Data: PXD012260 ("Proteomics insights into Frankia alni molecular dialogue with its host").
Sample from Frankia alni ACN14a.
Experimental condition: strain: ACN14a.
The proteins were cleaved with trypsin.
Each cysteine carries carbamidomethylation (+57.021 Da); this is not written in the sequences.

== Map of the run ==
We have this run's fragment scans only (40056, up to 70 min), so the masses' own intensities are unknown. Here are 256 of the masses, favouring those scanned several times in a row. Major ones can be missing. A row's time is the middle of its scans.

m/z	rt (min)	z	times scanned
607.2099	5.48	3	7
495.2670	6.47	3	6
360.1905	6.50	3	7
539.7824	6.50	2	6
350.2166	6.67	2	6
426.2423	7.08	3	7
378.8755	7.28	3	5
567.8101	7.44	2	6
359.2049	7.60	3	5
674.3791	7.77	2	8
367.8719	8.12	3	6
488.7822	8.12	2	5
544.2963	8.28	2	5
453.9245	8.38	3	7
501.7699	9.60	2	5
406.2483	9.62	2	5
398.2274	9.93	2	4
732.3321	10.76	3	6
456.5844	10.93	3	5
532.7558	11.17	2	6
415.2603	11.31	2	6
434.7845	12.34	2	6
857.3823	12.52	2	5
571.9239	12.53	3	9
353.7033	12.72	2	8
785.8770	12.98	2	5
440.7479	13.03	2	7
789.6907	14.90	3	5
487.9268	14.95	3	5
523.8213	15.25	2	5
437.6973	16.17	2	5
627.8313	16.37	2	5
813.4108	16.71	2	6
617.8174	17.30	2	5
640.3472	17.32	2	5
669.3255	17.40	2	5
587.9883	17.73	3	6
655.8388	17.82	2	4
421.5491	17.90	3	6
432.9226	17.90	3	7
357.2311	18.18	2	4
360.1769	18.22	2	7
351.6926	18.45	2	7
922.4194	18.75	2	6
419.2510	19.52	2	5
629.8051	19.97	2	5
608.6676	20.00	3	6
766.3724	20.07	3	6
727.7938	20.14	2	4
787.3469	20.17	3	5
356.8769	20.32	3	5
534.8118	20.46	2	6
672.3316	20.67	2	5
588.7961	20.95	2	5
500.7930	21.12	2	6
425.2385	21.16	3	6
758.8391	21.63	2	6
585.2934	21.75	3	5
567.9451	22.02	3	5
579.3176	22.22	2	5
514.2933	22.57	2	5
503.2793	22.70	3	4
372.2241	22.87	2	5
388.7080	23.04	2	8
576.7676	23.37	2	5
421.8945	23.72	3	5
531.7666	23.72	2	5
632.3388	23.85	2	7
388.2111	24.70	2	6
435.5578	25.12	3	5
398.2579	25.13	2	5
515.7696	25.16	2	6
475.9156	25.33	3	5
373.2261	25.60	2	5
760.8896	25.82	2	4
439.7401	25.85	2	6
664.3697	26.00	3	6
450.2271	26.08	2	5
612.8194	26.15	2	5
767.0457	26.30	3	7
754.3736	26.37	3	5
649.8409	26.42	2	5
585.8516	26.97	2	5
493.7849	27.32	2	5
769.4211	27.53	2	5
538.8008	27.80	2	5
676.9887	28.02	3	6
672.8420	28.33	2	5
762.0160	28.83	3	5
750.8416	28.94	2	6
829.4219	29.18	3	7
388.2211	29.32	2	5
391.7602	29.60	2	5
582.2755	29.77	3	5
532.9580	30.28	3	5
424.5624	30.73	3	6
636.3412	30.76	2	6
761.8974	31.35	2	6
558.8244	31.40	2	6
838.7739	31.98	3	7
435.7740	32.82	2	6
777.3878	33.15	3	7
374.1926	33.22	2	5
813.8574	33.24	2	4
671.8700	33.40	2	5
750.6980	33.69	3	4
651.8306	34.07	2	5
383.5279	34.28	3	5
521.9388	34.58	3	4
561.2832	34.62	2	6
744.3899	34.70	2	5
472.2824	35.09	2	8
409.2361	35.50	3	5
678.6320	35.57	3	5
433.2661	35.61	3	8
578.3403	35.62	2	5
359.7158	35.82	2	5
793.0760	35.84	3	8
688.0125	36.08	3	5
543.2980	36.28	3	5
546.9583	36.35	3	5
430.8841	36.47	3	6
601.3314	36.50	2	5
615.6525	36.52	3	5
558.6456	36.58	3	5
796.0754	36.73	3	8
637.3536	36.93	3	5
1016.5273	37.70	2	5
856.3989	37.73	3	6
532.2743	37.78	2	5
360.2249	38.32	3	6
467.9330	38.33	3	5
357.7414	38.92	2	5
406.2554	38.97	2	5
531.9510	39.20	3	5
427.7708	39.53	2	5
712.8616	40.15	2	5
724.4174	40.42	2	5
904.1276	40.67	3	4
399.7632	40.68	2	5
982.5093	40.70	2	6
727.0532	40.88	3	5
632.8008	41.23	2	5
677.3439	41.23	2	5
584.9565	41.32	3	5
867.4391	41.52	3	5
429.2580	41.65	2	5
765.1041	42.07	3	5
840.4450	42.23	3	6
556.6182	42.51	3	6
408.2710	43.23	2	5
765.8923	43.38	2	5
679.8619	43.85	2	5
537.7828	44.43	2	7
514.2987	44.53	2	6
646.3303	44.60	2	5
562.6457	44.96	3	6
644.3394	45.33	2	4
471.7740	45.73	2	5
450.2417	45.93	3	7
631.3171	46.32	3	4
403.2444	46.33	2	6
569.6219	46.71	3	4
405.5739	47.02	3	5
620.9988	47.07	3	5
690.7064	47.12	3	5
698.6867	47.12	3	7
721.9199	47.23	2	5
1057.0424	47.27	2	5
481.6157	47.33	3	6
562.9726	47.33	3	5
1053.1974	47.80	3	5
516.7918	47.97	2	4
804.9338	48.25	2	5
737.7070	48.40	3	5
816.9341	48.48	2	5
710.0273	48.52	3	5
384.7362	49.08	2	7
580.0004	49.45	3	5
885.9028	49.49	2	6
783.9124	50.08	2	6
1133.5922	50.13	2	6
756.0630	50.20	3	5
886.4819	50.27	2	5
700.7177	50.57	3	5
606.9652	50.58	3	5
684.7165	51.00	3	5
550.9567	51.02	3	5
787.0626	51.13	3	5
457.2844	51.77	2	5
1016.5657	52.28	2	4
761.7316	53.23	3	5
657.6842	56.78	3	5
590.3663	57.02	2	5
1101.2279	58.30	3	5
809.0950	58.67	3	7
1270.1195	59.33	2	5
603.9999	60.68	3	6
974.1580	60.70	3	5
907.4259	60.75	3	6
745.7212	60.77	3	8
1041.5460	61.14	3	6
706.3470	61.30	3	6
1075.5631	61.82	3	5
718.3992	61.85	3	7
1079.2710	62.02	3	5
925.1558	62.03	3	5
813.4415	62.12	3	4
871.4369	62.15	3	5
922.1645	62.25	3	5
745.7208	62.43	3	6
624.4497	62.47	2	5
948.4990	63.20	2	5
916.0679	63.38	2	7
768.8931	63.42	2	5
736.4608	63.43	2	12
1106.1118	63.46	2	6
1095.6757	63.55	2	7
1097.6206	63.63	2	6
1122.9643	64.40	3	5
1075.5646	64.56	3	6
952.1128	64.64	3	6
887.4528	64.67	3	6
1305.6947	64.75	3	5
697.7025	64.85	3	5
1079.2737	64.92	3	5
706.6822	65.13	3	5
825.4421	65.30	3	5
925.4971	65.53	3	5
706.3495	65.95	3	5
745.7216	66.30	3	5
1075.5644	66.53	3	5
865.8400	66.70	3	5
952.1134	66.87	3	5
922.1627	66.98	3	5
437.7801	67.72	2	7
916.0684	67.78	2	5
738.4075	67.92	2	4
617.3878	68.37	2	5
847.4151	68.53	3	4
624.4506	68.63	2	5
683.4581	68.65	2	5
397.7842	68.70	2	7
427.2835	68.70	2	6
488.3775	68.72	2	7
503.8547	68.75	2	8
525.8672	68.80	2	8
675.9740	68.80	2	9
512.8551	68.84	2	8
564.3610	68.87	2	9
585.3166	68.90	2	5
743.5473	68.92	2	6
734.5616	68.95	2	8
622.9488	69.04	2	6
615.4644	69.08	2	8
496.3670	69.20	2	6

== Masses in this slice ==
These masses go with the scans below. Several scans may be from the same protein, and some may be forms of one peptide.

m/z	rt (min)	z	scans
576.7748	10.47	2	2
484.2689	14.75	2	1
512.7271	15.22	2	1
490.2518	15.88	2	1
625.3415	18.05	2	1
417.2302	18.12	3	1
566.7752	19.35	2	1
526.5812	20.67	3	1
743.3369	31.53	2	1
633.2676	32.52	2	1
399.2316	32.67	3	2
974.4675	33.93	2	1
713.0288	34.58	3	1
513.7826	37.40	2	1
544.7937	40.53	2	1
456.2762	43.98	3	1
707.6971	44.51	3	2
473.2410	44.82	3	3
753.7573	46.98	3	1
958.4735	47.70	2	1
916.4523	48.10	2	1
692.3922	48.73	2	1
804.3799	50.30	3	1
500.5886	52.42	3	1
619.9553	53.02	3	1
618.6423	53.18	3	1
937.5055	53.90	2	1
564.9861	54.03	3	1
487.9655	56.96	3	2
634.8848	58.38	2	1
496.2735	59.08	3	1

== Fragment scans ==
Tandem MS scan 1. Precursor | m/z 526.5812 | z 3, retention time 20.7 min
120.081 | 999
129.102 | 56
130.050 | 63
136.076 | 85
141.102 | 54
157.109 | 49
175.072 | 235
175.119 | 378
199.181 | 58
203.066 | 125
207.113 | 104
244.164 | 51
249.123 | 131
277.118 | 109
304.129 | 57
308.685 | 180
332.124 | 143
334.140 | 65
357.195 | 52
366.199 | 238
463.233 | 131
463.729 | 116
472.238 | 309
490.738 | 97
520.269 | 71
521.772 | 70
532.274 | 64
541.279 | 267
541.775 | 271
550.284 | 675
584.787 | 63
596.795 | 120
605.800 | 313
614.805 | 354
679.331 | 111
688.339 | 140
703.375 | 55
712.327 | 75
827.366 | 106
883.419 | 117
ID: DSFEGVPDDERRR
Estimated confidence: 0.99
Identified fragments: {"175.12": "y1", "244.16": "y3 2+", "308.69": "y4 2+", "366.20": "y5 2+", "472.24": "y7 2+", "521.77": "y8 2+", "550.28": "y9 2+", "614.81": "y10 2+", "688.34": "y11 2+", "203.07": "b2", "157.11": "y1-H2O", "357.20": "y5-H2O 2+", "463.23": "y7-H2O 2+", "463.73": "y7-NH3 2+", "541.28": "y9-H2O 2+", "541.78": "y9-NH3 2+", "605.80": "y10-H2O 2+", "679.33": "y11-H2O 2+", "332.12": "b3-H2O", "175.07": "a2", "249.12": "internal FE-CO", "277.12": "internal FE", "334.14": "internal FEG", "120.08": "F immonium"}

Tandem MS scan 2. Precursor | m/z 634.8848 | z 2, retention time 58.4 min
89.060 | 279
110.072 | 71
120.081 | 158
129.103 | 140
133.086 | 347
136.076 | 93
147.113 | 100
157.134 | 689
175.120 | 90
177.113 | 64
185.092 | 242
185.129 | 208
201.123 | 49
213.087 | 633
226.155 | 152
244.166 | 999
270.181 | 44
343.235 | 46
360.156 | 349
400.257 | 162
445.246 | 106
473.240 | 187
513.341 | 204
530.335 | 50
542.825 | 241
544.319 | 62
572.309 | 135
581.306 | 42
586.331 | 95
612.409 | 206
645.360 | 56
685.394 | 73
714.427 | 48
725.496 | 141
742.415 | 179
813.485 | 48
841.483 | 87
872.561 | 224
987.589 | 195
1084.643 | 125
ID: ALPDFLVLGVPK
Estimated confidence: 0.99
Identified fragments: {"147.11": "y1", "244.17": "y2", "343.24": "y3", "400.26": "y4", "513.34": "y5", "612.41": "y6", "725.50": "y7", "872.56": "y8", "987.59": "y9", "1084.64": "y10", "542.83": "y10 2+", "185.13": "b2", "129.10": "y1-H2O", "226.16": "y2-H2O", "157.13": "a2", "185.09": "internal PD-CO", "213.09": "internal PD", "270.18": "internal VLG", "360.16": "internal PDF", "473.24": "internal LPDF", "572.31": "internal PDFLV", "685.39": "internal PDFLVL", "120.08": "F immonium"}

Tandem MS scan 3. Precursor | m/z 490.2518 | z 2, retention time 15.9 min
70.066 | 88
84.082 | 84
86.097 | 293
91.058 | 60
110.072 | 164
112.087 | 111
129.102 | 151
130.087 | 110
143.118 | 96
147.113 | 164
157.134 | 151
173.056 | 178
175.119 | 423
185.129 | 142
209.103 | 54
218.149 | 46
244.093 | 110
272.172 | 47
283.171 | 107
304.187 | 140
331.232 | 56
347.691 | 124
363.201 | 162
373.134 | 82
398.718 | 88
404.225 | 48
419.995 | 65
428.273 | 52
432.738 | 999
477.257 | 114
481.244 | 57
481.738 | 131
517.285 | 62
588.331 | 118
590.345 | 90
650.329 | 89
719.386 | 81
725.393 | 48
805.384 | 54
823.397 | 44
ID: DGAEIYRR
Estimated confidence: 0.99
Identified fragments: {"175.12": "y1", "304.19": "y4 2+", "404.23": "y6 2+", "432.74": "y7 2+", "173.06": "b2", "244.09": "b3", "373.13": "b4", "805.38": "b7", "477.26": "y3-NH3", "590.35": "y4-NH3", "719.39": "y5-NH3", "481.24": "precursor-H2O 2+", "481.74": "precursor-NH3 2+", "86.10": "L/I immonium", "112.09": "R-NH3 immonium"}
Likely interfering peptide: IAAHAADLAK/2 at m/z 490.78, with y1 147.11, b2 185.13, y2 218.15, y3 331.23, y6 588.33, b7 650.33, y7 725.39

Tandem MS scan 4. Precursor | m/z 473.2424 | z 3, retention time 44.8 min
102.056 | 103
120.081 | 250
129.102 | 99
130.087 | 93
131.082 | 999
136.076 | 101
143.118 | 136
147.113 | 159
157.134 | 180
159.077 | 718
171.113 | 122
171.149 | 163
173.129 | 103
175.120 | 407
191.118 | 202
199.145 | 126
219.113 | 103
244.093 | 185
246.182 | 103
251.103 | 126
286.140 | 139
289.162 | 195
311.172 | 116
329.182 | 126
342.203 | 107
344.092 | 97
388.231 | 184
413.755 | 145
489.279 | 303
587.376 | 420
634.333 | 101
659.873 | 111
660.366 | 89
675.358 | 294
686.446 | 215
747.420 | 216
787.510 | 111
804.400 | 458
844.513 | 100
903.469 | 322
ID: AFVAAAEELHFGR
Estimated confidence: 0.45
Could also be: SAANGLVESYLHR picked at isotope +1 (confidence 0.20); something else (confidence 0.35)
More than one peptide fits the precursor and some of the fragments.
Identified fragments (first sequence): {"175.12": "y1", "219.11": "b2", "191.12": "a2", "102.06": "E immonium", "120.08": "F immonium"}

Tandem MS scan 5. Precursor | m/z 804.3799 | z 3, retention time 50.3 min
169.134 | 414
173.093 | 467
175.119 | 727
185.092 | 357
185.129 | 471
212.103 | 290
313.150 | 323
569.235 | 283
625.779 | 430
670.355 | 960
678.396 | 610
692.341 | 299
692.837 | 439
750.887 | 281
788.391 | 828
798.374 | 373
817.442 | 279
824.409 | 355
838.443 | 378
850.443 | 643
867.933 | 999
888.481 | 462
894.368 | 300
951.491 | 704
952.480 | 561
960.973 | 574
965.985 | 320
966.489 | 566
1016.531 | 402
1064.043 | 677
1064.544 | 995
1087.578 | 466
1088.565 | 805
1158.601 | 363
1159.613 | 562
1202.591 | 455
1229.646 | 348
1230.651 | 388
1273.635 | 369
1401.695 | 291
ID: QTTCWSFVQANHTGDAFSVVR
Estimated confidence: 0.99
Identified fragments: {"175.12": "y1", "678.40": "y6", "850.44": "y8", "951.49": "y9", "1202.59": "y11", "1273.64": "y12", "1401.70": "y13", "750.89": "y14 2+", "824.41": "y15 2+", "867.93": "y16 2+", "960.97": "y17 2+", "692.34": "y13-H2O 2+", "692.84": "y13-NH3 2+", "212.10": "b2-H2O", "313.15": "b3-H2O", "894.37": "b16-NH3 2+", "798.37": "precursor-H2O 3+"}

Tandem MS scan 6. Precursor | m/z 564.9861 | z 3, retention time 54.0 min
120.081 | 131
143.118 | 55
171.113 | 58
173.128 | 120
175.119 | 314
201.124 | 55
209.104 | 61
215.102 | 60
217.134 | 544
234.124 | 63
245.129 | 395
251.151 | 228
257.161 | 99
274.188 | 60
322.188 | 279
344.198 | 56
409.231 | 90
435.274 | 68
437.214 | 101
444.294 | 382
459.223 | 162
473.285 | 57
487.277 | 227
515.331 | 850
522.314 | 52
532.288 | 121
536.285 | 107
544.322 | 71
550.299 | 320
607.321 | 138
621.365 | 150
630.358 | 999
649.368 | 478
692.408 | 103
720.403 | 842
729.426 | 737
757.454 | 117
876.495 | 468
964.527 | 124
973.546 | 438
ID: LHALDVAPFVDAGIVR
Estimated confidence: 0.99
Identified fragments: {"175.12": "y1", "274.19": "y2", "444.29": "y4", "515.33": "y5", "630.36": "y6", "729.43": "y7", "876.50": "y8", "973.55": "y9", "487.28": "y9 2+", "251.15": "b2", "322.19": "b3", "435.27": "b4", "550.30": "b5", "649.37": "b6", "720.40": "b7", "409.23": "b8 2+", "964.53": "b9", "257.16": "y2-NH3", "532.29": "b5-H2O", "692.41": "a7", "143.12": "internal VA-CO", "171.11": "internal VA", "209.10": "internal HA", "215.10": "internal DV", "217.13": "internal PF-CO", "245.13": "internal PF", "344.20": "internal PFV", "437.21": "internal HALD", "459.22": "internal PFVD", "120.08": "F immonium"}

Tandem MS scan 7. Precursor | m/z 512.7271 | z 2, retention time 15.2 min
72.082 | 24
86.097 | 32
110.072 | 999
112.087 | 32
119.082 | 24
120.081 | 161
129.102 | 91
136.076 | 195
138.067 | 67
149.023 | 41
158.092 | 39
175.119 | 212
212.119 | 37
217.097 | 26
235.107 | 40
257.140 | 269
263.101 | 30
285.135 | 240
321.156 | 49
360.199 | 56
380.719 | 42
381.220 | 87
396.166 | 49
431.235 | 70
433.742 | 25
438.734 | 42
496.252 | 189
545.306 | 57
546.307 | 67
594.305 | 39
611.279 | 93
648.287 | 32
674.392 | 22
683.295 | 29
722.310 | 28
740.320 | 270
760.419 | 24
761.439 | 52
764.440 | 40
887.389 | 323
ID: HFEDSAYR
Estimated confidence: 0.99
Identified fragments: {"175.12": "y1", "496.25": "y4", "611.28": "y5", "740.32": "y6", "887.39": "y7", "285.14": "b2", "158.09": "y1-NH3", "321.16": "y2-NH3", "722.31": "y6-H2O", "396.17": "b3-H2O", "257.14": "a2", "235.11": "internal AY", "110.07": "H immonium", "112.09": "R-NH3 immonium", "120.08": "F immonium", "136.08": "Y immonium"}

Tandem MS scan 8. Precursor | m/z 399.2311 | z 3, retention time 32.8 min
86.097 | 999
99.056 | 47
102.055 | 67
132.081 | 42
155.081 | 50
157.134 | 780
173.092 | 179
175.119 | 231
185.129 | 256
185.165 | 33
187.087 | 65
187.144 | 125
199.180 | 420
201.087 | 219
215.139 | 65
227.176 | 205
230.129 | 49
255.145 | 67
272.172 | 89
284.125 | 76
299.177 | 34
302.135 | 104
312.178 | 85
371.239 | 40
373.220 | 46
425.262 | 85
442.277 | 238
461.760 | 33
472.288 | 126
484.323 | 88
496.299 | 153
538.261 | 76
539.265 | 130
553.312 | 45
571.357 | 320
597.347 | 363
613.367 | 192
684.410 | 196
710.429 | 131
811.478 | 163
ID: AIAETLTAIHR
Estimated confidence: 0.99
Identified fragments: {"175.12": "y1", "312.18": "y2", "425.26": "y3", "496.30": "y4", "597.35": "y5", "299.18": "y5 2+", "710.43": "y6", "811.48": "y7", "185.13": "b2", "461.76": "y8-H2O 2+", "157.13": "a2", "155.08": "internal TA-H2O", "173.09": "internal TA", "187.14": "internal TL-CO", "201.09": "internal AE", "215.14": "internal TL", "284.13": "internal AET-H2O", "302.14": "internal AET", "86.10": "L/I immonium", "102.06": "E immonium"}

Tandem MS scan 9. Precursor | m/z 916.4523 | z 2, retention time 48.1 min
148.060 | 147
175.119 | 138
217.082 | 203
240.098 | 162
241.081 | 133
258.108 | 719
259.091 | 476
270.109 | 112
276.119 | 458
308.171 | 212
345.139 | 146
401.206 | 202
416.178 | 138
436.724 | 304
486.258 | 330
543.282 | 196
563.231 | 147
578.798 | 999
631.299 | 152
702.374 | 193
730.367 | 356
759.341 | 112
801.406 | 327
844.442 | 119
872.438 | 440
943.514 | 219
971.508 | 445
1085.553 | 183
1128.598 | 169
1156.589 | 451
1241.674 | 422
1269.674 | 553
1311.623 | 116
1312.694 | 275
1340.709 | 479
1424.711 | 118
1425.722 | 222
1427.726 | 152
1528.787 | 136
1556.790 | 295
ID: RGGSAMAVAAVNAIASEQE
Estimated confidence: 0.99
Identified fragments: {"148.06": "y1", "276.12": "y2", "563.23": "y5", "631.30": "b7", "730.37": "b8", "801.41": "b9", "401.21": "b9 2+", "872.44": "b10", "436.72": "b10 2+", "971.51": "b11", "486.26": "b11 2+", "1085.55": "b12", "543.28": "b12 2+", "1156.59": "b13", "578.80": "b13 2+", "1269.67": "b14", "1340.71": "b15", "1556.79": "b17", "258.11": "y2-H2O", "259.09": "y2-NH3", "702.37": "a8", "844.44": "a10", "943.51": "a11", "1128.60": "a13", "1241.67": "a14", "1528.79": "a17", "217.08": "internal SE", "345.14": "internal SEQ", "416.18": "internal ASEQ"}

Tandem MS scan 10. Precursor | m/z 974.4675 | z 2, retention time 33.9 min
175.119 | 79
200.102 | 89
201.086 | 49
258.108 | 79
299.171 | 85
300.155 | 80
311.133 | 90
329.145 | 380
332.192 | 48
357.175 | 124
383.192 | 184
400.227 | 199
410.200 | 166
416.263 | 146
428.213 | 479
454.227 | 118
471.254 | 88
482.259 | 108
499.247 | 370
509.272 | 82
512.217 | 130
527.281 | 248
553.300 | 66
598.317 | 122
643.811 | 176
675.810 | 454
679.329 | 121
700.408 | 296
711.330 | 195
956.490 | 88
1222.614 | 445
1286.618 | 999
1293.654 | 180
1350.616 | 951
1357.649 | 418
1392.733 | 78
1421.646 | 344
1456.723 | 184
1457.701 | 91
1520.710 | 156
ID: AGAEVVAPSGM[+15.9949]M[+15.9949]DGQVGAIR
Estimated confidence: 0.90
Identified fragments: {"175.12": "y1", "416.26": "y4", "700.41": "y7", "1350.62": "y13", "675.81": "y13 2+", "1421.65": "y14", "711.33": "y14 2+", "1520.71": "y15", "200.10": "b3", "329.15": "b4", "428.21": "b5", "527.28": "b6", "598.32": "b7", "1286.62": "y13-CH4SO", "643.81": "y13-CH4SO 2+", "1357.65": "y14-CH4SO", "679.33": "y14-CH4SO 2+", "1456.72": "y15-CH4SO", "311.13": "b4-H2O", "410.20": "b5-H2O", "509.27": "b6-H2O", "201.09": "internal AE", "258.11": "internal GAE", "300.16": "internal AEV", "357.18": "internal GAEV"}

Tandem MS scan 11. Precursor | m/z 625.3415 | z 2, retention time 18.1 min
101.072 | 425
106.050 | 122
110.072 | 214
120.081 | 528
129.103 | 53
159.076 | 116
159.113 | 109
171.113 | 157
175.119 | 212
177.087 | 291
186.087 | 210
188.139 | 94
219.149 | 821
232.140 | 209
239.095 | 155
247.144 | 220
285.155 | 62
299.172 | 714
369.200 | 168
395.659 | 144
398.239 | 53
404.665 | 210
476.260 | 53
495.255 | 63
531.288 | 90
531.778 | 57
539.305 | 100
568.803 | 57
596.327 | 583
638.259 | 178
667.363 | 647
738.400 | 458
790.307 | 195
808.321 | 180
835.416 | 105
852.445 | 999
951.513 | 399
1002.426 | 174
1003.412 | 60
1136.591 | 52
ID: IGQVNAAGGIHGR
Estimated confidence: 0.99
Identified fragments: {"175.12": "y1", "232.14": "y2", "369.20": "y3", "539.31": "y5", "596.33": "y6", "667.36": "y7", "738.40": "y8", "852.45": "y9", "951.51": "y10", "476.26": "y10 2+", "1136.59": "y12", "568.80": "y12 2+", "171.11": "b2", "299.17": "b3", "398.24": "b4", "835.42": "y9-NH3", "531.78": "y11-NH3 2+", "495.26": "b5-NH3", "186.09": "internal GQ", "285.16": "internal GQV", "101.07": "Q immonium", "110.07": "H immonium"}

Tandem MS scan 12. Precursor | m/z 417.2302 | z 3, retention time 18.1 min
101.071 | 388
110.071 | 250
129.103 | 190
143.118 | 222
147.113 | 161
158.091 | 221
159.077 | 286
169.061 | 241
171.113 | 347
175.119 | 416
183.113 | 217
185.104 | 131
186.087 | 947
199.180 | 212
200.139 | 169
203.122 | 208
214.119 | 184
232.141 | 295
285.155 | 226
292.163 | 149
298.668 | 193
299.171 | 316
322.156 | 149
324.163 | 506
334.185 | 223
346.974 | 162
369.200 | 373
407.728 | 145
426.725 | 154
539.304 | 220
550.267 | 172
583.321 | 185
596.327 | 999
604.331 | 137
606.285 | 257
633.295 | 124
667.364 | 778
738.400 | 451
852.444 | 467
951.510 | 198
The same neutral mass as scan 11, in a different charge state and at about the same time. Shared peaks include scan 11's y2, y3, y5, y6, y7, y8, y9 and y10.
ID: IGQVNAAGGIHGR
Estimated confidence: 0.99
Identified fragments: {"175.12": "y1", "232.14": "y2", "369.20": "y3", "185.10": "y3 2+", "539.30": "y5", "596.33": "y6", "298.67": "y6 2+", "667.36": "y7", "334.19": "y7 2+", "738.40": "y8", "852.44": "y9", "426.73": "y9 2+", "951.51": "y10", "171.11": "b2", "299.17": "b3", "583.32": "b6", "158.09": "y1-NH3", "143.12": "a2", "186.09": "internal GQ", "214.12": "internal VN", "285.16": "internal GQV", "101.07": "Q immonium", "110.07": "H immonium"}

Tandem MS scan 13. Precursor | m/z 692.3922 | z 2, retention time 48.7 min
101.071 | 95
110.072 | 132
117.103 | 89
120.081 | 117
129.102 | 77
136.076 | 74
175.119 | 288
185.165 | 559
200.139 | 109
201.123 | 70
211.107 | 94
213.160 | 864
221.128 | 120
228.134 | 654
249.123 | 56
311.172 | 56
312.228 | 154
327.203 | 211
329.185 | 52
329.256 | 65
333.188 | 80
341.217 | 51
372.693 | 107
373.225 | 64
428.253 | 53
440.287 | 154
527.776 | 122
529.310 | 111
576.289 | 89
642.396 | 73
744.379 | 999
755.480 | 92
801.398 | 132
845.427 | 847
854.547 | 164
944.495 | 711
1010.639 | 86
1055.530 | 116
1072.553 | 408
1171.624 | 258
ID: LVVQVTPAGWSAR
Estimated confidence: 0.99
Identified fragments: {"175.12": "y1", "333.19": "y3", "576.29": "y5", "744.38": "y7", "372.69": "y7 2+", "845.43": "y8", "944.50": "y9", "1072.55": "y10", "1171.62": "y11", "213.16": "b2", "312.23": "b3", "440.29": "b4", "1055.53": "y10-NH3", "527.78": "y10-H2O 2+", "185.17": "a2", "200.14": "internal VQ-CO", "201.12": "internal VT", "228.13": "internal VQ", "311.17": "internal QVT-H2O", "327.20": "internal VVQ", "329.19": "internal QVT", "428.25": "internal VQVT", "101.07": "Q immonium"}

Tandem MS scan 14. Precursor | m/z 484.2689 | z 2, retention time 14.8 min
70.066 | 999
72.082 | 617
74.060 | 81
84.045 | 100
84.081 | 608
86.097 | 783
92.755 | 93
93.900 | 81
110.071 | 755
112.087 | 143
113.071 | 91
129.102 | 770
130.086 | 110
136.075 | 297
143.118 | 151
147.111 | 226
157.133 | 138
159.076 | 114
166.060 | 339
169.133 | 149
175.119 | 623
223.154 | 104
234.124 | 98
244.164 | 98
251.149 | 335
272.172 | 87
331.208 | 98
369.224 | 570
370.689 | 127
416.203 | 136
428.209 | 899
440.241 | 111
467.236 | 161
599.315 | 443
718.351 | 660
ID: ARELEPPR
Estimated confidence: 0.40
Could also be: something else (confidence 0.60)
Identified fragments: {"175.12": "y1", "272.17": "y2", "369.22": "y3", "599.32": "b5", "440.24": "y7-NH3 2+", "70.07": "P immonium", "84.05": "E-H2O immonium", "86.10": "L/I immonium", "112.09": "R-NH3 immonium"}

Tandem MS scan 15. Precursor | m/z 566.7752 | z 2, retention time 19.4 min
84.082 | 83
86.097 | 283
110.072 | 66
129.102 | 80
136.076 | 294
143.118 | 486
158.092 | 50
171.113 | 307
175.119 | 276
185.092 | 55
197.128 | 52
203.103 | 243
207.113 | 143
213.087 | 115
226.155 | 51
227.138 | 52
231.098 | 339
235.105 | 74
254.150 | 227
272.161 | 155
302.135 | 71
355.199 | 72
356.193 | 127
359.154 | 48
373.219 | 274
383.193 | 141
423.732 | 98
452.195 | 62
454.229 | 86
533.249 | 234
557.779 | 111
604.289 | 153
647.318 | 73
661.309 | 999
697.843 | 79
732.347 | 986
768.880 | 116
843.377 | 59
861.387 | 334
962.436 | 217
ID: GLTEAGACPTR
Estimated confidence: 0.99
Identified fragments: {"175.12": "y1", "373.22": "y3", "533.25": "y4", "604.29": "y5", "661.31": "y6", "732.35": "y7", "861.39": "y8", "962.44": "y9", "171.11": "b2", "272.16": "b3", "158.09": "y1-NH3", "356.19": "y3-NH3", "843.38": "y8-H2O", "254.15": "b3-H2O", "383.19": "b4-H2O", "454.23": "b5-H2O", "143.12": "a2", "203.10": "internal TE-CO", "213.09": "internal TE-H2O", "231.10": "internal TE", "302.14": "internal TEA", "359.15": "internal TEAG", "86.10": "L/I immonium"}

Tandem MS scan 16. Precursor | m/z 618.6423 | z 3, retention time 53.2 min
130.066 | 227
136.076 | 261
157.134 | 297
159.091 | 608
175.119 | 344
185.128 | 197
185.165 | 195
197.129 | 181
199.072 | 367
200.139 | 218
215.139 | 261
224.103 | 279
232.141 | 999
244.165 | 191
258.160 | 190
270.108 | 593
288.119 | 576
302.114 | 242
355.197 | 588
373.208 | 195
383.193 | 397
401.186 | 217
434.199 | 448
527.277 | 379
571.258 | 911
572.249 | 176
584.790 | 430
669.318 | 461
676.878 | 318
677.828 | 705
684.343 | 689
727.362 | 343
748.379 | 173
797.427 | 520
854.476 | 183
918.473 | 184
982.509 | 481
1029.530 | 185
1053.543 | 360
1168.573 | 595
ID: ESAIVWDAGQLLHSDGR
Estimated confidence: 0.99
Identified fragments: {"175.12": "y1", "232.14": "y2", "434.20": "y4", "571.26": "y5", "684.34": "y6", "797.43": "y7", "982.51": "y9", "1053.54": "y10", "527.28": "y10 2+", "1168.57": "y11", "584.79": "y11 2+", "677.83": "y12 2+", "727.36": "y13 2+", "288.12": "b3", "669.32": "y12-NH3 2+", "199.07": "b2-H2O", "270.11": "b3-H2O", "383.19": "b4-H2O", "157.13": "internal AI-CO", "185.13": "internal AI", "302.11": "internal WD", "159.09": "W immonium"}

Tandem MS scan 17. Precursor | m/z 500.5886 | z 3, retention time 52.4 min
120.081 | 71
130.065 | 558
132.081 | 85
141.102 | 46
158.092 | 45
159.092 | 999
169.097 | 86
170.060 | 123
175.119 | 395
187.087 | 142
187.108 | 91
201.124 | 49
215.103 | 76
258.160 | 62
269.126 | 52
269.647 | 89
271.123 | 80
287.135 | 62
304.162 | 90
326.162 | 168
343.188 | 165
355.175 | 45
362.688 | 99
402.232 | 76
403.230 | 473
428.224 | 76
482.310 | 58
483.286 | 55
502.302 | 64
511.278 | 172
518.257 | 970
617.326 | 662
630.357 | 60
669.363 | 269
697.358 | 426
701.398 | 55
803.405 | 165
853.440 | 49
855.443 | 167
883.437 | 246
ID: WRPAWWVDVER
Estimated confidence: 0.99
Identified fragments: {"175.12": "y1", "304.16": "y2", "403.23": "y3", "518.26": "y4", "617.33": "y5", "803.41": "y6", "343.19": "b2", "511.28": "b4", "697.36": "b5", "883.44": "b6", "158.09": "y1-NH3", "287.14": "y2-NH3", "326.16": "b2-NH3", "483.29": "a4", "669.36": "a5", "855.44": "a6", "141.10": "internal PA-CO", "169.10": "internal PA", "187.11": "internal VD-CO", "215.10": "internal VD", "355.18": "internal PAW", "159.09": "W immonium"}

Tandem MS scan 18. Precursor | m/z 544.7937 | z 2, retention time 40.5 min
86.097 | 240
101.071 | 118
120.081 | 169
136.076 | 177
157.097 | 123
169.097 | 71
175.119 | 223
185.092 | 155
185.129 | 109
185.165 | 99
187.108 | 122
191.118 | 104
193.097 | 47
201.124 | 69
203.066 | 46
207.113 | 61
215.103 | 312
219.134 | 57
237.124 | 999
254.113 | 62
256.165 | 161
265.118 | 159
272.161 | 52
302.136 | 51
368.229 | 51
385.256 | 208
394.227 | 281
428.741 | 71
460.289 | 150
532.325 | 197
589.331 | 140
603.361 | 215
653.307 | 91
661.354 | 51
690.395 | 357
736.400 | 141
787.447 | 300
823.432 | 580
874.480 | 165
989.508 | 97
ID: VDSPSAFPLR
Estimated confidence: 0.90
Identified fragments: {"175.12": "y1", "385.26": "y3", "532.33": "y4", "603.36": "y5", "690.40": "y6", "787.45": "y7", "394.23": "y7 2+", "874.48": "y8", "989.51": "y9", "215.10": "b2", "302.14": "b3", "368.23": "y3-NH3", "428.74": "y8-H2O 2+", "187.11": "a2", "157.10": "internal SP-CO", "185.09": "internal SP", "203.07": "internal DS", "86.10": "L/I immonium", "120.08": "F immonium"}
Likely interfering peptide: TYSFEAITR/2 at m/z 544.27, with b2 265.12, y4 460.29, y5 589.33, y6 736.40, y7 823.43

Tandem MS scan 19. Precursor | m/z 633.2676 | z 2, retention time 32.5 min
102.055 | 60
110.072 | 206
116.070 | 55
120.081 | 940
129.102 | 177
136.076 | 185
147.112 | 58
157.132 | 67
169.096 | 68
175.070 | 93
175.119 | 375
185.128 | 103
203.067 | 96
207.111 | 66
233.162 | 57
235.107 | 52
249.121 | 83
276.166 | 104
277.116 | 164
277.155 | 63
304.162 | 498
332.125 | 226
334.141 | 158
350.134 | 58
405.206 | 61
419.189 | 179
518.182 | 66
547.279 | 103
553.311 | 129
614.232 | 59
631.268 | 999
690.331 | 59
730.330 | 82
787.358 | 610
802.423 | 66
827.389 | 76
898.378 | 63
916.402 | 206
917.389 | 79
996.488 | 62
ID: DSFEGVPDDER
Estimated confidence: 0.99
Identified fragments: {"175.12": "y1", "304.16": "y2", "419.19": "y3", "631.27": "y5", "730.33": "y6", "787.36": "y7", "916.40": "y8", "203.07": "b2", "350.13": "b3", "332.13": "b3-H2O", "175.07": "a2", "207.11": "internal SF-CO", "235.11": "internal SF", "334.14": "internal FEG", "102.06": "E immonium", "120.08": "F immonium"}

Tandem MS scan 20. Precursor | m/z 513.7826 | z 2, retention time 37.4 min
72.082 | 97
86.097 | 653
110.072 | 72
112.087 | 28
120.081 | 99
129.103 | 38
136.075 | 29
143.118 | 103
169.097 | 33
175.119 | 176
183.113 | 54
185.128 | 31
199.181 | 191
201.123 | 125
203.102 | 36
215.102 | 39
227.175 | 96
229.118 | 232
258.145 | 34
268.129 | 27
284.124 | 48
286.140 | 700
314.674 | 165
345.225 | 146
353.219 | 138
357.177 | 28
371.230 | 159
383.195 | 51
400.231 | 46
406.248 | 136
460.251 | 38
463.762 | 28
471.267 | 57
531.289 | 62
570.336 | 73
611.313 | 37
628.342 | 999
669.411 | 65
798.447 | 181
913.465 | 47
ID: LDGLPADVAR
Estimated confidence: 0.99
Identified fragments: {"175.12": "y1", "345.23": "y3", "460.25": "y4", "531.29": "y5", "628.34": "y6", "314.67": "y6 2+", "798.45": "y8", "229.12": "b2", "286.14": "b3", "611.31": "y6-NH3", "268.13": "b3-H2O", "201.12": "a2", "258.15": "a3", "169.10": "internal PA", "215.10": "internal DV", "284.12": "internal PAD", "357.18": "internal ADVA", "383.20": "internal DGLP", "72.08": "V immonium", "86.10": "L/I immonium", "112.09": "R-NH3 immonium"}

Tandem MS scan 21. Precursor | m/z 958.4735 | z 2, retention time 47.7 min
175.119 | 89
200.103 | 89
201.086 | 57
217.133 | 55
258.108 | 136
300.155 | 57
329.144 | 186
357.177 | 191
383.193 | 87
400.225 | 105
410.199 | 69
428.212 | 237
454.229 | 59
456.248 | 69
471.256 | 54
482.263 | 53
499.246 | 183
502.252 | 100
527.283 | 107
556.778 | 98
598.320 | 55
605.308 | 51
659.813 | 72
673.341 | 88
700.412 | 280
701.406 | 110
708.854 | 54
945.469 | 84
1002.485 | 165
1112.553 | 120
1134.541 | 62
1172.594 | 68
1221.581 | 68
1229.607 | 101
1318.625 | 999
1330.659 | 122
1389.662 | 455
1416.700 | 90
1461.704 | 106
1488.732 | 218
Compared with scan 10, the neutral mass is about 31.99 Da lighter. The peaks in common include scan 10's b3, b4, b5, b6, b7, y1 and y7. Shifted by that mass, divided by the ion's charge: that scan's y13 to 1318.63, y13 2+ to 659.81, y14 to 1389.66, y15 to 1488.73.
ID: AGAEVVAPSGMMDGQVGAIR
Estimated confidence: 0.90
Identified fragments: {"175.12": "y1", "700.41": "y7", "1134.54": "y11", "1221.58": "y12", "1318.63": "y13", "659.81": "y13 2+", "1389.66": "y14", "1488.73": "y15", "200.10": "b3", "329.14": "b4", "428.21": "b5", "527.28": "b6", "598.32": "b7", "410.20": "b5-H2O", "201.09": "internal AE", "300.16": "internal AEV"}
Likely interfering peptide: ADAVVMTGGLGPTQDDLTR/2 at m/z 958.97, with b3 258.11, b4 357.18, b5 456.25, y8 945.47, y9 1002.49, y11 1172.59, y12 1229.61, y13 1330.66, y14 1461.70

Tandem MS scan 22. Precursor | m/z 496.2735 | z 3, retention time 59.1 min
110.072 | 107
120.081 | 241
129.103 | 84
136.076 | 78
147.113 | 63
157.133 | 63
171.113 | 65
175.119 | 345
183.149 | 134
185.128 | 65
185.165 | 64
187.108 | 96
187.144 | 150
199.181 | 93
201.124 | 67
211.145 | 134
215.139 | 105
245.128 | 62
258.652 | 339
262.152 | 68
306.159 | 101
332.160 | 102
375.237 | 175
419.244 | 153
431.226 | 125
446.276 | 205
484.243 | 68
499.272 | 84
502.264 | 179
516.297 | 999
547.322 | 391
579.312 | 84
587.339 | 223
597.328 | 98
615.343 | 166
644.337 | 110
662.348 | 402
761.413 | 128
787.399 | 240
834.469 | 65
ID: SPFVALGDLAPLMR
Estimated confidence: 0.99
Identified fragments: {"175.12": "y1", "306.16": "y2", "419.24": "y3", "516.30": "y4", "258.65": "y4 2+", "587.34": "y5", "332.16": "b3", "431.23": "b4", "502.26": "b5", "615.34": "b6", "787.40": "b8", "499.27": "y4-NH3", "157.13": "internal AL-CO", "171.11": "internal VA", "183.15": "internal PL-CO", "185.13": "internal AL", "211.15": "internal PL", "245.13": "internal PF", "120.08": "F immonium"}

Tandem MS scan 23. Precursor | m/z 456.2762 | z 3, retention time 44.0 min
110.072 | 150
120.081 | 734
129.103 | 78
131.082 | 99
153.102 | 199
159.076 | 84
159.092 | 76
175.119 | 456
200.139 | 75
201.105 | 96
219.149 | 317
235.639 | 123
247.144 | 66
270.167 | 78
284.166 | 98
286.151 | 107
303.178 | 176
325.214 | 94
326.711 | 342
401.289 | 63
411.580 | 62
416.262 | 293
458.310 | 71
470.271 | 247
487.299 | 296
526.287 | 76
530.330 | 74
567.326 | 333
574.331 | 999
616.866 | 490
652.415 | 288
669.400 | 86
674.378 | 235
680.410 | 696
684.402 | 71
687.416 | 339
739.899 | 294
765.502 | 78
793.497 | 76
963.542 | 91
ID: VVRDPLLSALQR
Estimated confidence: 0.99
Identified fragments: {"175.12": "y1", "303.18": "y2", "416.26": "y3", "487.30": "y4", "574.33": "y5", "687.42": "y6", "470.27": "b4", "235.64": "b4 2+", "567.33": "b5", "284.17": "b5 2+", "680.41": "b6", "793.50": "b7", "286.15": "y2-NH3", "669.40": "y6-H2O", "652.42": "a6", "765.50": "a7", "131.08": "internal SA-CO", "159.08": "internal SA"}

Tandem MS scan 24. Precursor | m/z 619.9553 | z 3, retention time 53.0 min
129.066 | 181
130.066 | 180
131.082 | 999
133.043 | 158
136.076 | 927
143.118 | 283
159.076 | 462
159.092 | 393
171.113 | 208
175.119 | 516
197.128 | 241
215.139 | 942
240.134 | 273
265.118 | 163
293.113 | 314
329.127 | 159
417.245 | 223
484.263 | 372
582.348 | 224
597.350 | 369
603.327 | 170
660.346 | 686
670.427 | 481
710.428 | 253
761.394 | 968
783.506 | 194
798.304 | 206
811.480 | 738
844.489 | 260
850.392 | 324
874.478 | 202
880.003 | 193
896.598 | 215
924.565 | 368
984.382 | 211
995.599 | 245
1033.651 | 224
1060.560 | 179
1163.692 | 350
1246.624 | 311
ID: SASGDGHGEWITGWLER
Estimated confidence: 0.99
Identified fragments: {"175.12": "y1", "417.25": "y3", "603.33": "y4", "660.35": "y5", "761.39": "y6", "874.48": "y7", "1060.56": "y8", "1246.62": "y10", "850.39": "y15 2+", "159.08": "b2", "798.30": "b9", "984.38": "b10", "131.08": "a2", "197.13": "internal IT-H2O", "215.14": "internal IT", "159.09": "W immonium"}
Likely interfering peptide: EIYECPAAITLLTAHR/3 at m/z 619.99, with y4 484.26, y5 597.35, y6 710.43, y7 811.48, y8 924.57, y9 995.60, y11 1163.69

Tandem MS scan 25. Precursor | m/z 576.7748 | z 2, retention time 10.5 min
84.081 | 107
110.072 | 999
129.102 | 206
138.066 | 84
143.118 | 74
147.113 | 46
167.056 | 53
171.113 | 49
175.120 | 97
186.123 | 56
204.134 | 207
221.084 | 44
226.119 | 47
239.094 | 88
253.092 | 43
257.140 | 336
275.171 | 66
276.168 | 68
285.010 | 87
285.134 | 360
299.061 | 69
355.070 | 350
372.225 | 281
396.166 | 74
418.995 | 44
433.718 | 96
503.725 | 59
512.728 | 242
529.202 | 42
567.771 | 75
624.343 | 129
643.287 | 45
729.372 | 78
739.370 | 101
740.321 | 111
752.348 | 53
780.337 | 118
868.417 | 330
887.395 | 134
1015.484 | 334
Against scan 7, the neutral mass is about 128.10 Da heavier. Recurring here: that scan's b2. Shifted by that mass: that scan's y4 to 624.34 (y5 here), y5 to 739.37 (y6 here), y6 to 868.42 (y7 here), y7 to 1015.48 (y8 here).
ID: HFEDSAYRK
Estimated confidence: 0.99
Identified fragments: {"147.11": "y1", "624.34": "y5", "739.37": "y6", "868.42": "y7", "1015.48": "y8", "285.13": "b2", "529.20": "b4", "503.73": "b8 2+", "129.10": "y1-H2O", "396.17": "b3-H2O", "257.14": "a2", "567.77": "precursor-H2O 2+", "84.08": "K-NH3 immonium", "110.07": "H immonium"}

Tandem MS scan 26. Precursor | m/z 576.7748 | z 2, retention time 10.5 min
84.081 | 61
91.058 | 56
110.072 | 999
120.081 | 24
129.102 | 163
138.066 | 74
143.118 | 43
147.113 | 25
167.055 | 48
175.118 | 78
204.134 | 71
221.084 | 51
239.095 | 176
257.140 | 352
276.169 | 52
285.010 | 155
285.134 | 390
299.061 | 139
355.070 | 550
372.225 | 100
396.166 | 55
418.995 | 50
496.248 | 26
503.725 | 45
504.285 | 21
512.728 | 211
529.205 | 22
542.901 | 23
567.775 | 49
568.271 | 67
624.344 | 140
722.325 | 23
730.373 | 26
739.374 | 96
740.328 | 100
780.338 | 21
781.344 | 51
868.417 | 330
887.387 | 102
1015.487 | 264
The same precursor as scan 25 and at about the same time. The peaks in common include scan 25's b2, b4, b8 2+, y1, y5, y6, y7 and y8.
ID: HFEDSAYRK
Estimated confidence: 0.99
Identified fragments: {"147.11": "y1", "624.34": "y5", "739.37": "y6", "868.42": "y7", "1015.49": "y8", "285.13": "b2", "529.21": "b4", "503.73": "b8 2+", "129.10": "y1-H2O", "396.17": "b3-H2O", "257.14": "a2", "567.78": "precursor-H2O 2+", "84.08": "K-NH3 immonium", "110.07": "H immonium", "120.08": "F immonium", "568.27": "precursor-H2O 2+ isotope"}

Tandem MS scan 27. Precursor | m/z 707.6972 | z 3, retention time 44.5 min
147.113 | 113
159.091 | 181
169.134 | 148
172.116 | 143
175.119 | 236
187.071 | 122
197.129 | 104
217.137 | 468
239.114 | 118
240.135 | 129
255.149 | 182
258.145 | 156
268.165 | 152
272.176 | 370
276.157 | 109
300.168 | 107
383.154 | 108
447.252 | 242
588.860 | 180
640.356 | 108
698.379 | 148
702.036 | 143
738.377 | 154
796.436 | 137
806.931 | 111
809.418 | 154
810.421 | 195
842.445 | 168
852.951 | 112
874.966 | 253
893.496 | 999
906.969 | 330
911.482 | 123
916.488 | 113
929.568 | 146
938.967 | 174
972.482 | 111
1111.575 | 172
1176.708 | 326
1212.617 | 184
ID: EGVDQPVALTSMPGVVQHTR
Estimated confidence: 0.90
Identified fragments: {"175.12": "y1", "640.36": "y5", "796.44": "y7", "893.50": "y8", "447.25": "y8 2+", "1111.58": "y10", "1212.62": "y11", "187.07": "b2", "383.15": "b4-H2O", "258.15": "a3", "268.17": "internal PVA"}

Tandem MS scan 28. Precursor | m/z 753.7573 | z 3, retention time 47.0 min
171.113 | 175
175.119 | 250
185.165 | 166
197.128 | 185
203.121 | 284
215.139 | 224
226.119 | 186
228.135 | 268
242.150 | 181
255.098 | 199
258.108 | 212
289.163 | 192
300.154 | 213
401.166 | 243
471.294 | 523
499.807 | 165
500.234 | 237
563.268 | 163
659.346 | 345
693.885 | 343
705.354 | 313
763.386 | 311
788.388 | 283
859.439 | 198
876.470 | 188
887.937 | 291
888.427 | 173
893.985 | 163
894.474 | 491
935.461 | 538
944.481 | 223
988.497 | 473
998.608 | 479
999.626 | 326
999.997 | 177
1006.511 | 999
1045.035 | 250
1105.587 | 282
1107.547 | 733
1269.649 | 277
ID: AGTTALHAALSQHPGLFLPQVK picked at isotope +2
Estimated confidence: 0.40
Could also be: something else (confidence 0.60)
Identified fragments: {"471.29": "y4", "998.61": "y9", "499.81": "y9 2+", "893.99": "b18 2+", "705.35": "b8-H2O"}

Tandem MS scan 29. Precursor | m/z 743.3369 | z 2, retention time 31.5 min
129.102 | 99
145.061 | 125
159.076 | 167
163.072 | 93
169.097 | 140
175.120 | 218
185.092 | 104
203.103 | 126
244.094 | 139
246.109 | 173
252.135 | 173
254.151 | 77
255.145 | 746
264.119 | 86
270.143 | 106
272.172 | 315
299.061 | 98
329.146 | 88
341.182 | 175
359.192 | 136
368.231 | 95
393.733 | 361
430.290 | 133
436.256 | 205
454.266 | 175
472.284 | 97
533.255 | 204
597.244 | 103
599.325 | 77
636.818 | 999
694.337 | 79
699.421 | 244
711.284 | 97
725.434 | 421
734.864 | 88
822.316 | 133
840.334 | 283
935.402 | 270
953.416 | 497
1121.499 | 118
ID: ENLCGHELPATTGS
Estimated confidence: 0.99
Identified fragments: {"163.07": "y2", "264.12": "y3", "533.26": "y6", "244.09": "b2", "711.28": "b6", "840.33": "b7", "953.42": "b8", "1121.50": "b10", "145.06": "y2-H2O", "246.11": "y3-H2O", "822.32": "b7-H2O", "935.40": "b8-H2O", "252.14": "internal PAT-H2O", "270.14": "internal PAT"}

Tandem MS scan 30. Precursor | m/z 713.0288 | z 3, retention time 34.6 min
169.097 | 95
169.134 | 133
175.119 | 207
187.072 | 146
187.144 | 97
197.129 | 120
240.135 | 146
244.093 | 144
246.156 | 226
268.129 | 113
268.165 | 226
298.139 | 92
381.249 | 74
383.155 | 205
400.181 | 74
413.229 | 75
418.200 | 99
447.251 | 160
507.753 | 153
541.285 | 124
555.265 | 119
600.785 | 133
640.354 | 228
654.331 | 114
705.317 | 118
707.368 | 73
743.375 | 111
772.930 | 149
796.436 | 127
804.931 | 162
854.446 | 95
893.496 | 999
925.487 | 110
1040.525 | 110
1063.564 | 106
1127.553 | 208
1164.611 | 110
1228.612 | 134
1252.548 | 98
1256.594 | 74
Against scan 27, the neutral mass is about 15.99 Da heavier. The peaks in common include that scan's b2, y1, y5, y7, y8 and y8 2+. Shifted by that mass: scan 27's y10 to 1127.55, y11 to 1228.61.
ID: EGVDQPVALTSM[+15.9949]PGVVQHTR
Estimated confidence: 0.99
Identified fragments: {"175.12": "y1", "413.23": "y3", "541.29": "y4", "640.35": "y5", "796.44": "y7", "893.50": "y8", "447.25": "y8 2+", "1040.53": "y9", "1127.55": "y10", "1228.61": "y11", "804.93": "y15 2+", "187.07": "b2", "1063.56": "y10-CH4SO", "1164.61": "y11-CH4SO", "772.93": "y15-CH4SO 2+", "268.13": "b3-H2O", "383.16": "b4-H2O", "169.13": "internal PV-CO", "197.13": "internal PV", "244.09": "internal DQ", "268.17": "internal PVA", "381.25": "internal PVAL", "400.18": "internal GVDQ"}

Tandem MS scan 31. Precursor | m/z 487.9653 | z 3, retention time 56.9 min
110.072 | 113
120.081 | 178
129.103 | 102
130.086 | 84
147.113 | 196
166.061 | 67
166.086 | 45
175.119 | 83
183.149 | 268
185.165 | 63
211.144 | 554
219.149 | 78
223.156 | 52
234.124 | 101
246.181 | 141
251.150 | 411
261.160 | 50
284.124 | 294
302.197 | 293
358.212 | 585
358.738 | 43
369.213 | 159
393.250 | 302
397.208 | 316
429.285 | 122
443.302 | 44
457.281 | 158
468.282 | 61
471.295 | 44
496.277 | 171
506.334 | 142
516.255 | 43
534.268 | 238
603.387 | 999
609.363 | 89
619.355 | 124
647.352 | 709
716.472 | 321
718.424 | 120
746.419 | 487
ID: LHPADLVLPLFVK
Estimated confidence: 0.99
Identified fragments: {"147.11": "y1", "246.18": "y2", "393.25": "y3", "506.33": "y4", "603.39": "y5", "302.20": "y5 2+", "716.47": "y6", "358.74": "y6 2+", "251.15": "b2", "534.27": "b5", "647.35": "b6", "746.42": "b7", "129.10": "y1-H2O", "130.09": "y1-NH3", "516.26": "b5-H2O", "223.16": "a2", "619.36": "a6", "718.42": "a7", "183.15": "internal LP-CO", "211.14": "internal LP", "261.16": "internal LF", "284.12": "internal PAD", "358.21": "internal PLF", "397.21": "internal PADL", "457.28": "internal PLFV", "471.30": "internal LPLF", "496.28": "internal PADLV", "609.36": "internal PADLVL", "110.07": "H immonium", "120.08": "F immonium"}

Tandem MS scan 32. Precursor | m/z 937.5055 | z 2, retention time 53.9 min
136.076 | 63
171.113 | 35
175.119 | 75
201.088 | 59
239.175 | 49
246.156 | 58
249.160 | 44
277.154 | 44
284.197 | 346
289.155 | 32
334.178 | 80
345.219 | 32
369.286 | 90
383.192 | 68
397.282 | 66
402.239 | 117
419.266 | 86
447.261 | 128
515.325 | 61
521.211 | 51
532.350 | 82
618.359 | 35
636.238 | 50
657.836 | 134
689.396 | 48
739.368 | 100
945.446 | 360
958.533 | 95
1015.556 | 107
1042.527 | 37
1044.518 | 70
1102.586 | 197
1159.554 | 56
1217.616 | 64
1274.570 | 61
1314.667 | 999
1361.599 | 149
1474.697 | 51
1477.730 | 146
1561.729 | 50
ID: LGLLYPDSGPTAASLAATR
Estimated confidence: 0.99
Identified fragments: {"175.12": "y1", "618.36": "y6", "689.40": "y7", "958.53": "y10", "1015.56": "y11", "1102.59": "y12", "1217.62": "y13", "1314.67": "y14", "657.84": "y14 2+", "1477.73": "y15", "739.37": "y15 2+", "171.11": "b2", "284.20": "b3", "397.28": "b4", "369.29": "a4", "249.16": "internal LY-CO", "277.15": "internal LY", "447.26": "internal GLLY", "136.08": "Y immonium"}

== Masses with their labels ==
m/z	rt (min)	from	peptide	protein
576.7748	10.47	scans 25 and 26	HFEDSAYRK	Aminoglycoside phosphotransferase domain-containing protein (Q0RI88)
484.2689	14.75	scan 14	ARELEPPR (only a guess)	Biotin synthase auxiliary protein (Q0RD45), if the peptide is right
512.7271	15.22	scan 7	HFEDSAYR	Aminoglycoside phosphotransferase domain-containing protein (Q0RI88)
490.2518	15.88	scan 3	DGAEIYRR	cobH
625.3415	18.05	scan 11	IGQVNAAGGIHGR	Leu/Ile/Val-binding protein (LIV-BP) (Q0RJW3)
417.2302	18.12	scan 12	IGQVNAAGGIHGR	Leu/Ile/Val-binding protein (LIV-BP) (Q0RJW3)
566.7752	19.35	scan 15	GLTEAGACPTR	Leu/Ile/Val-binding protein (LIV-BP) (Q0RJW3)
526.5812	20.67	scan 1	DSFEGVPDDERRR	Aminoglycoside phosphotransferase domain-containing protein (Q0RI88)
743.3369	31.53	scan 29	ENLCGHELPATTGS	Leu/Ile/Val-binding protein (LIV-BP) (Q0RJW3)
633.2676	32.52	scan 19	DSFEGVPDDER	Aminoglycoside phosphotransferase domain-containing protein (Q0RI88)
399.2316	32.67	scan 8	AIAETLTAIHR	hemB
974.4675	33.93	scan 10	AGAEVVAPSGM[+15.9949]M[+15.9949]DGQVGAIR	hemB
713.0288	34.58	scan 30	EGVDQPVALTSM[+15.9949]PGVVQHTR	hemB
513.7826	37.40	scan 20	LDGLPADVAR	cobH
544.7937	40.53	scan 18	VDSPSAFPLR	Aminoglycoside phosphotransferase domain-containing protein (Q0RI88)
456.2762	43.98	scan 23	VVRDPLLSALQR	Sulfotransferase (Q0RJ67)
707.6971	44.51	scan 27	EGVDQPVALTSMPGVVQHTR	hemB
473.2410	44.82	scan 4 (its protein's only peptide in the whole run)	AFVAAAEELHFGR (only a guess)	LysR-family transcriptional regulator (Q0RJS0), if the peptide is right (rests on one peptide)
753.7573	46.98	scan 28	AGTTALHAALSQHPGLFLPQVK picked at isotope +2 (only a guess)	Sulfotransferase (Q0RJ67), if the peptide is right
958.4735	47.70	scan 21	AGAEVVAPSGMMDGQVGAIR	hemB
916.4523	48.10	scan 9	RGGSAMAVAAVNAIASEQE	cobH
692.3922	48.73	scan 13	LVVQVTPAGWSAR	Biotin synthase auxiliary protein (Q0RD45)
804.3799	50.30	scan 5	QTTCWSFVQANHTGDAFSVVR	Leu/Ile/Val-binding protein (LIV-BP) (Q0RJW3)
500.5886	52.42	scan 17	WRPAWWVDVER	Aminoglycoside phosphotransferase domain-containing protein (Q0RI88)
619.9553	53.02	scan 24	SASGDGHGEWITGWLER	Aminoglycoside phosphotransferase domain-containing protein (Q0RI88)
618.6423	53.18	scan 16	ESAIVWDAGQLLHSDGR	Aminoglycoside phosphotransferase domain-containing protein (Q0RI88)
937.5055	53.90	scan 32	LGLLYPDSGPTAASLAATR	Leu/Ile/Val-binding protein (LIV-BP) (Q0RJW3)
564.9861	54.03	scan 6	LHALDVAPFVDAGIVR	Aminoglycoside phosphotransferase domain-containing protein (Q0RI88)
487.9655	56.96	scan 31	LHPADLVLPLFVK	hemB
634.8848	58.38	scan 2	ALPDFLVLGVPK	Sulfotransferase (Q0RJ67)
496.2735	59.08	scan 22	SPFVALGDLAPLMR	Aminoglycoside phosphotransferase domain-containing protein (Q0RI88)

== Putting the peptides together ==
- Scans 1, 6, 7, 16, 17, 18, 19, 22, 24, 25 and 26: 10 peptides of Aminoglycoside phosphotransferase domain-containing protein (FRAAL4141, Q0RI88). These scans cover residues 2-18, 33-43, 57-66, 104-116, 128-143, 157-165, 192-208 and 234-247 of its 448 residues.
- Scans 2 and 23: 2 peptides of Sulfotransferase (FRAAL3803, Q0RJ67). These scans cover residues 2-13 and 251-262 of its 311 residues. Scan 28 may belong here too.
- Scans 3, 9 and 20: 3 peptides of Precorrin-8X methylmutase (Precorrin isomerase) (cobH, Q0RNA8). These scans cover residues 12-19, 30-39 and 195-213 of its 213 residues.
- Scans 5, 11, 12, 15, 29 and 32: 5 peptides of Leu/Ile/Val-binding protein (LIV-BP) (FRAAL3554, Q0RJW3). These scans cover residues 8-26, 33-45, 294-304 and 335-369 of its 369 residues.
- Scans 8, 10, 21, 27, 30 and 31: 4 peptides of Delta-aminolevulinic acid dehydratase (hemB, Q0RS14). These scans cover residues 6-38, 139-158 and 277-287 of its 309 residues.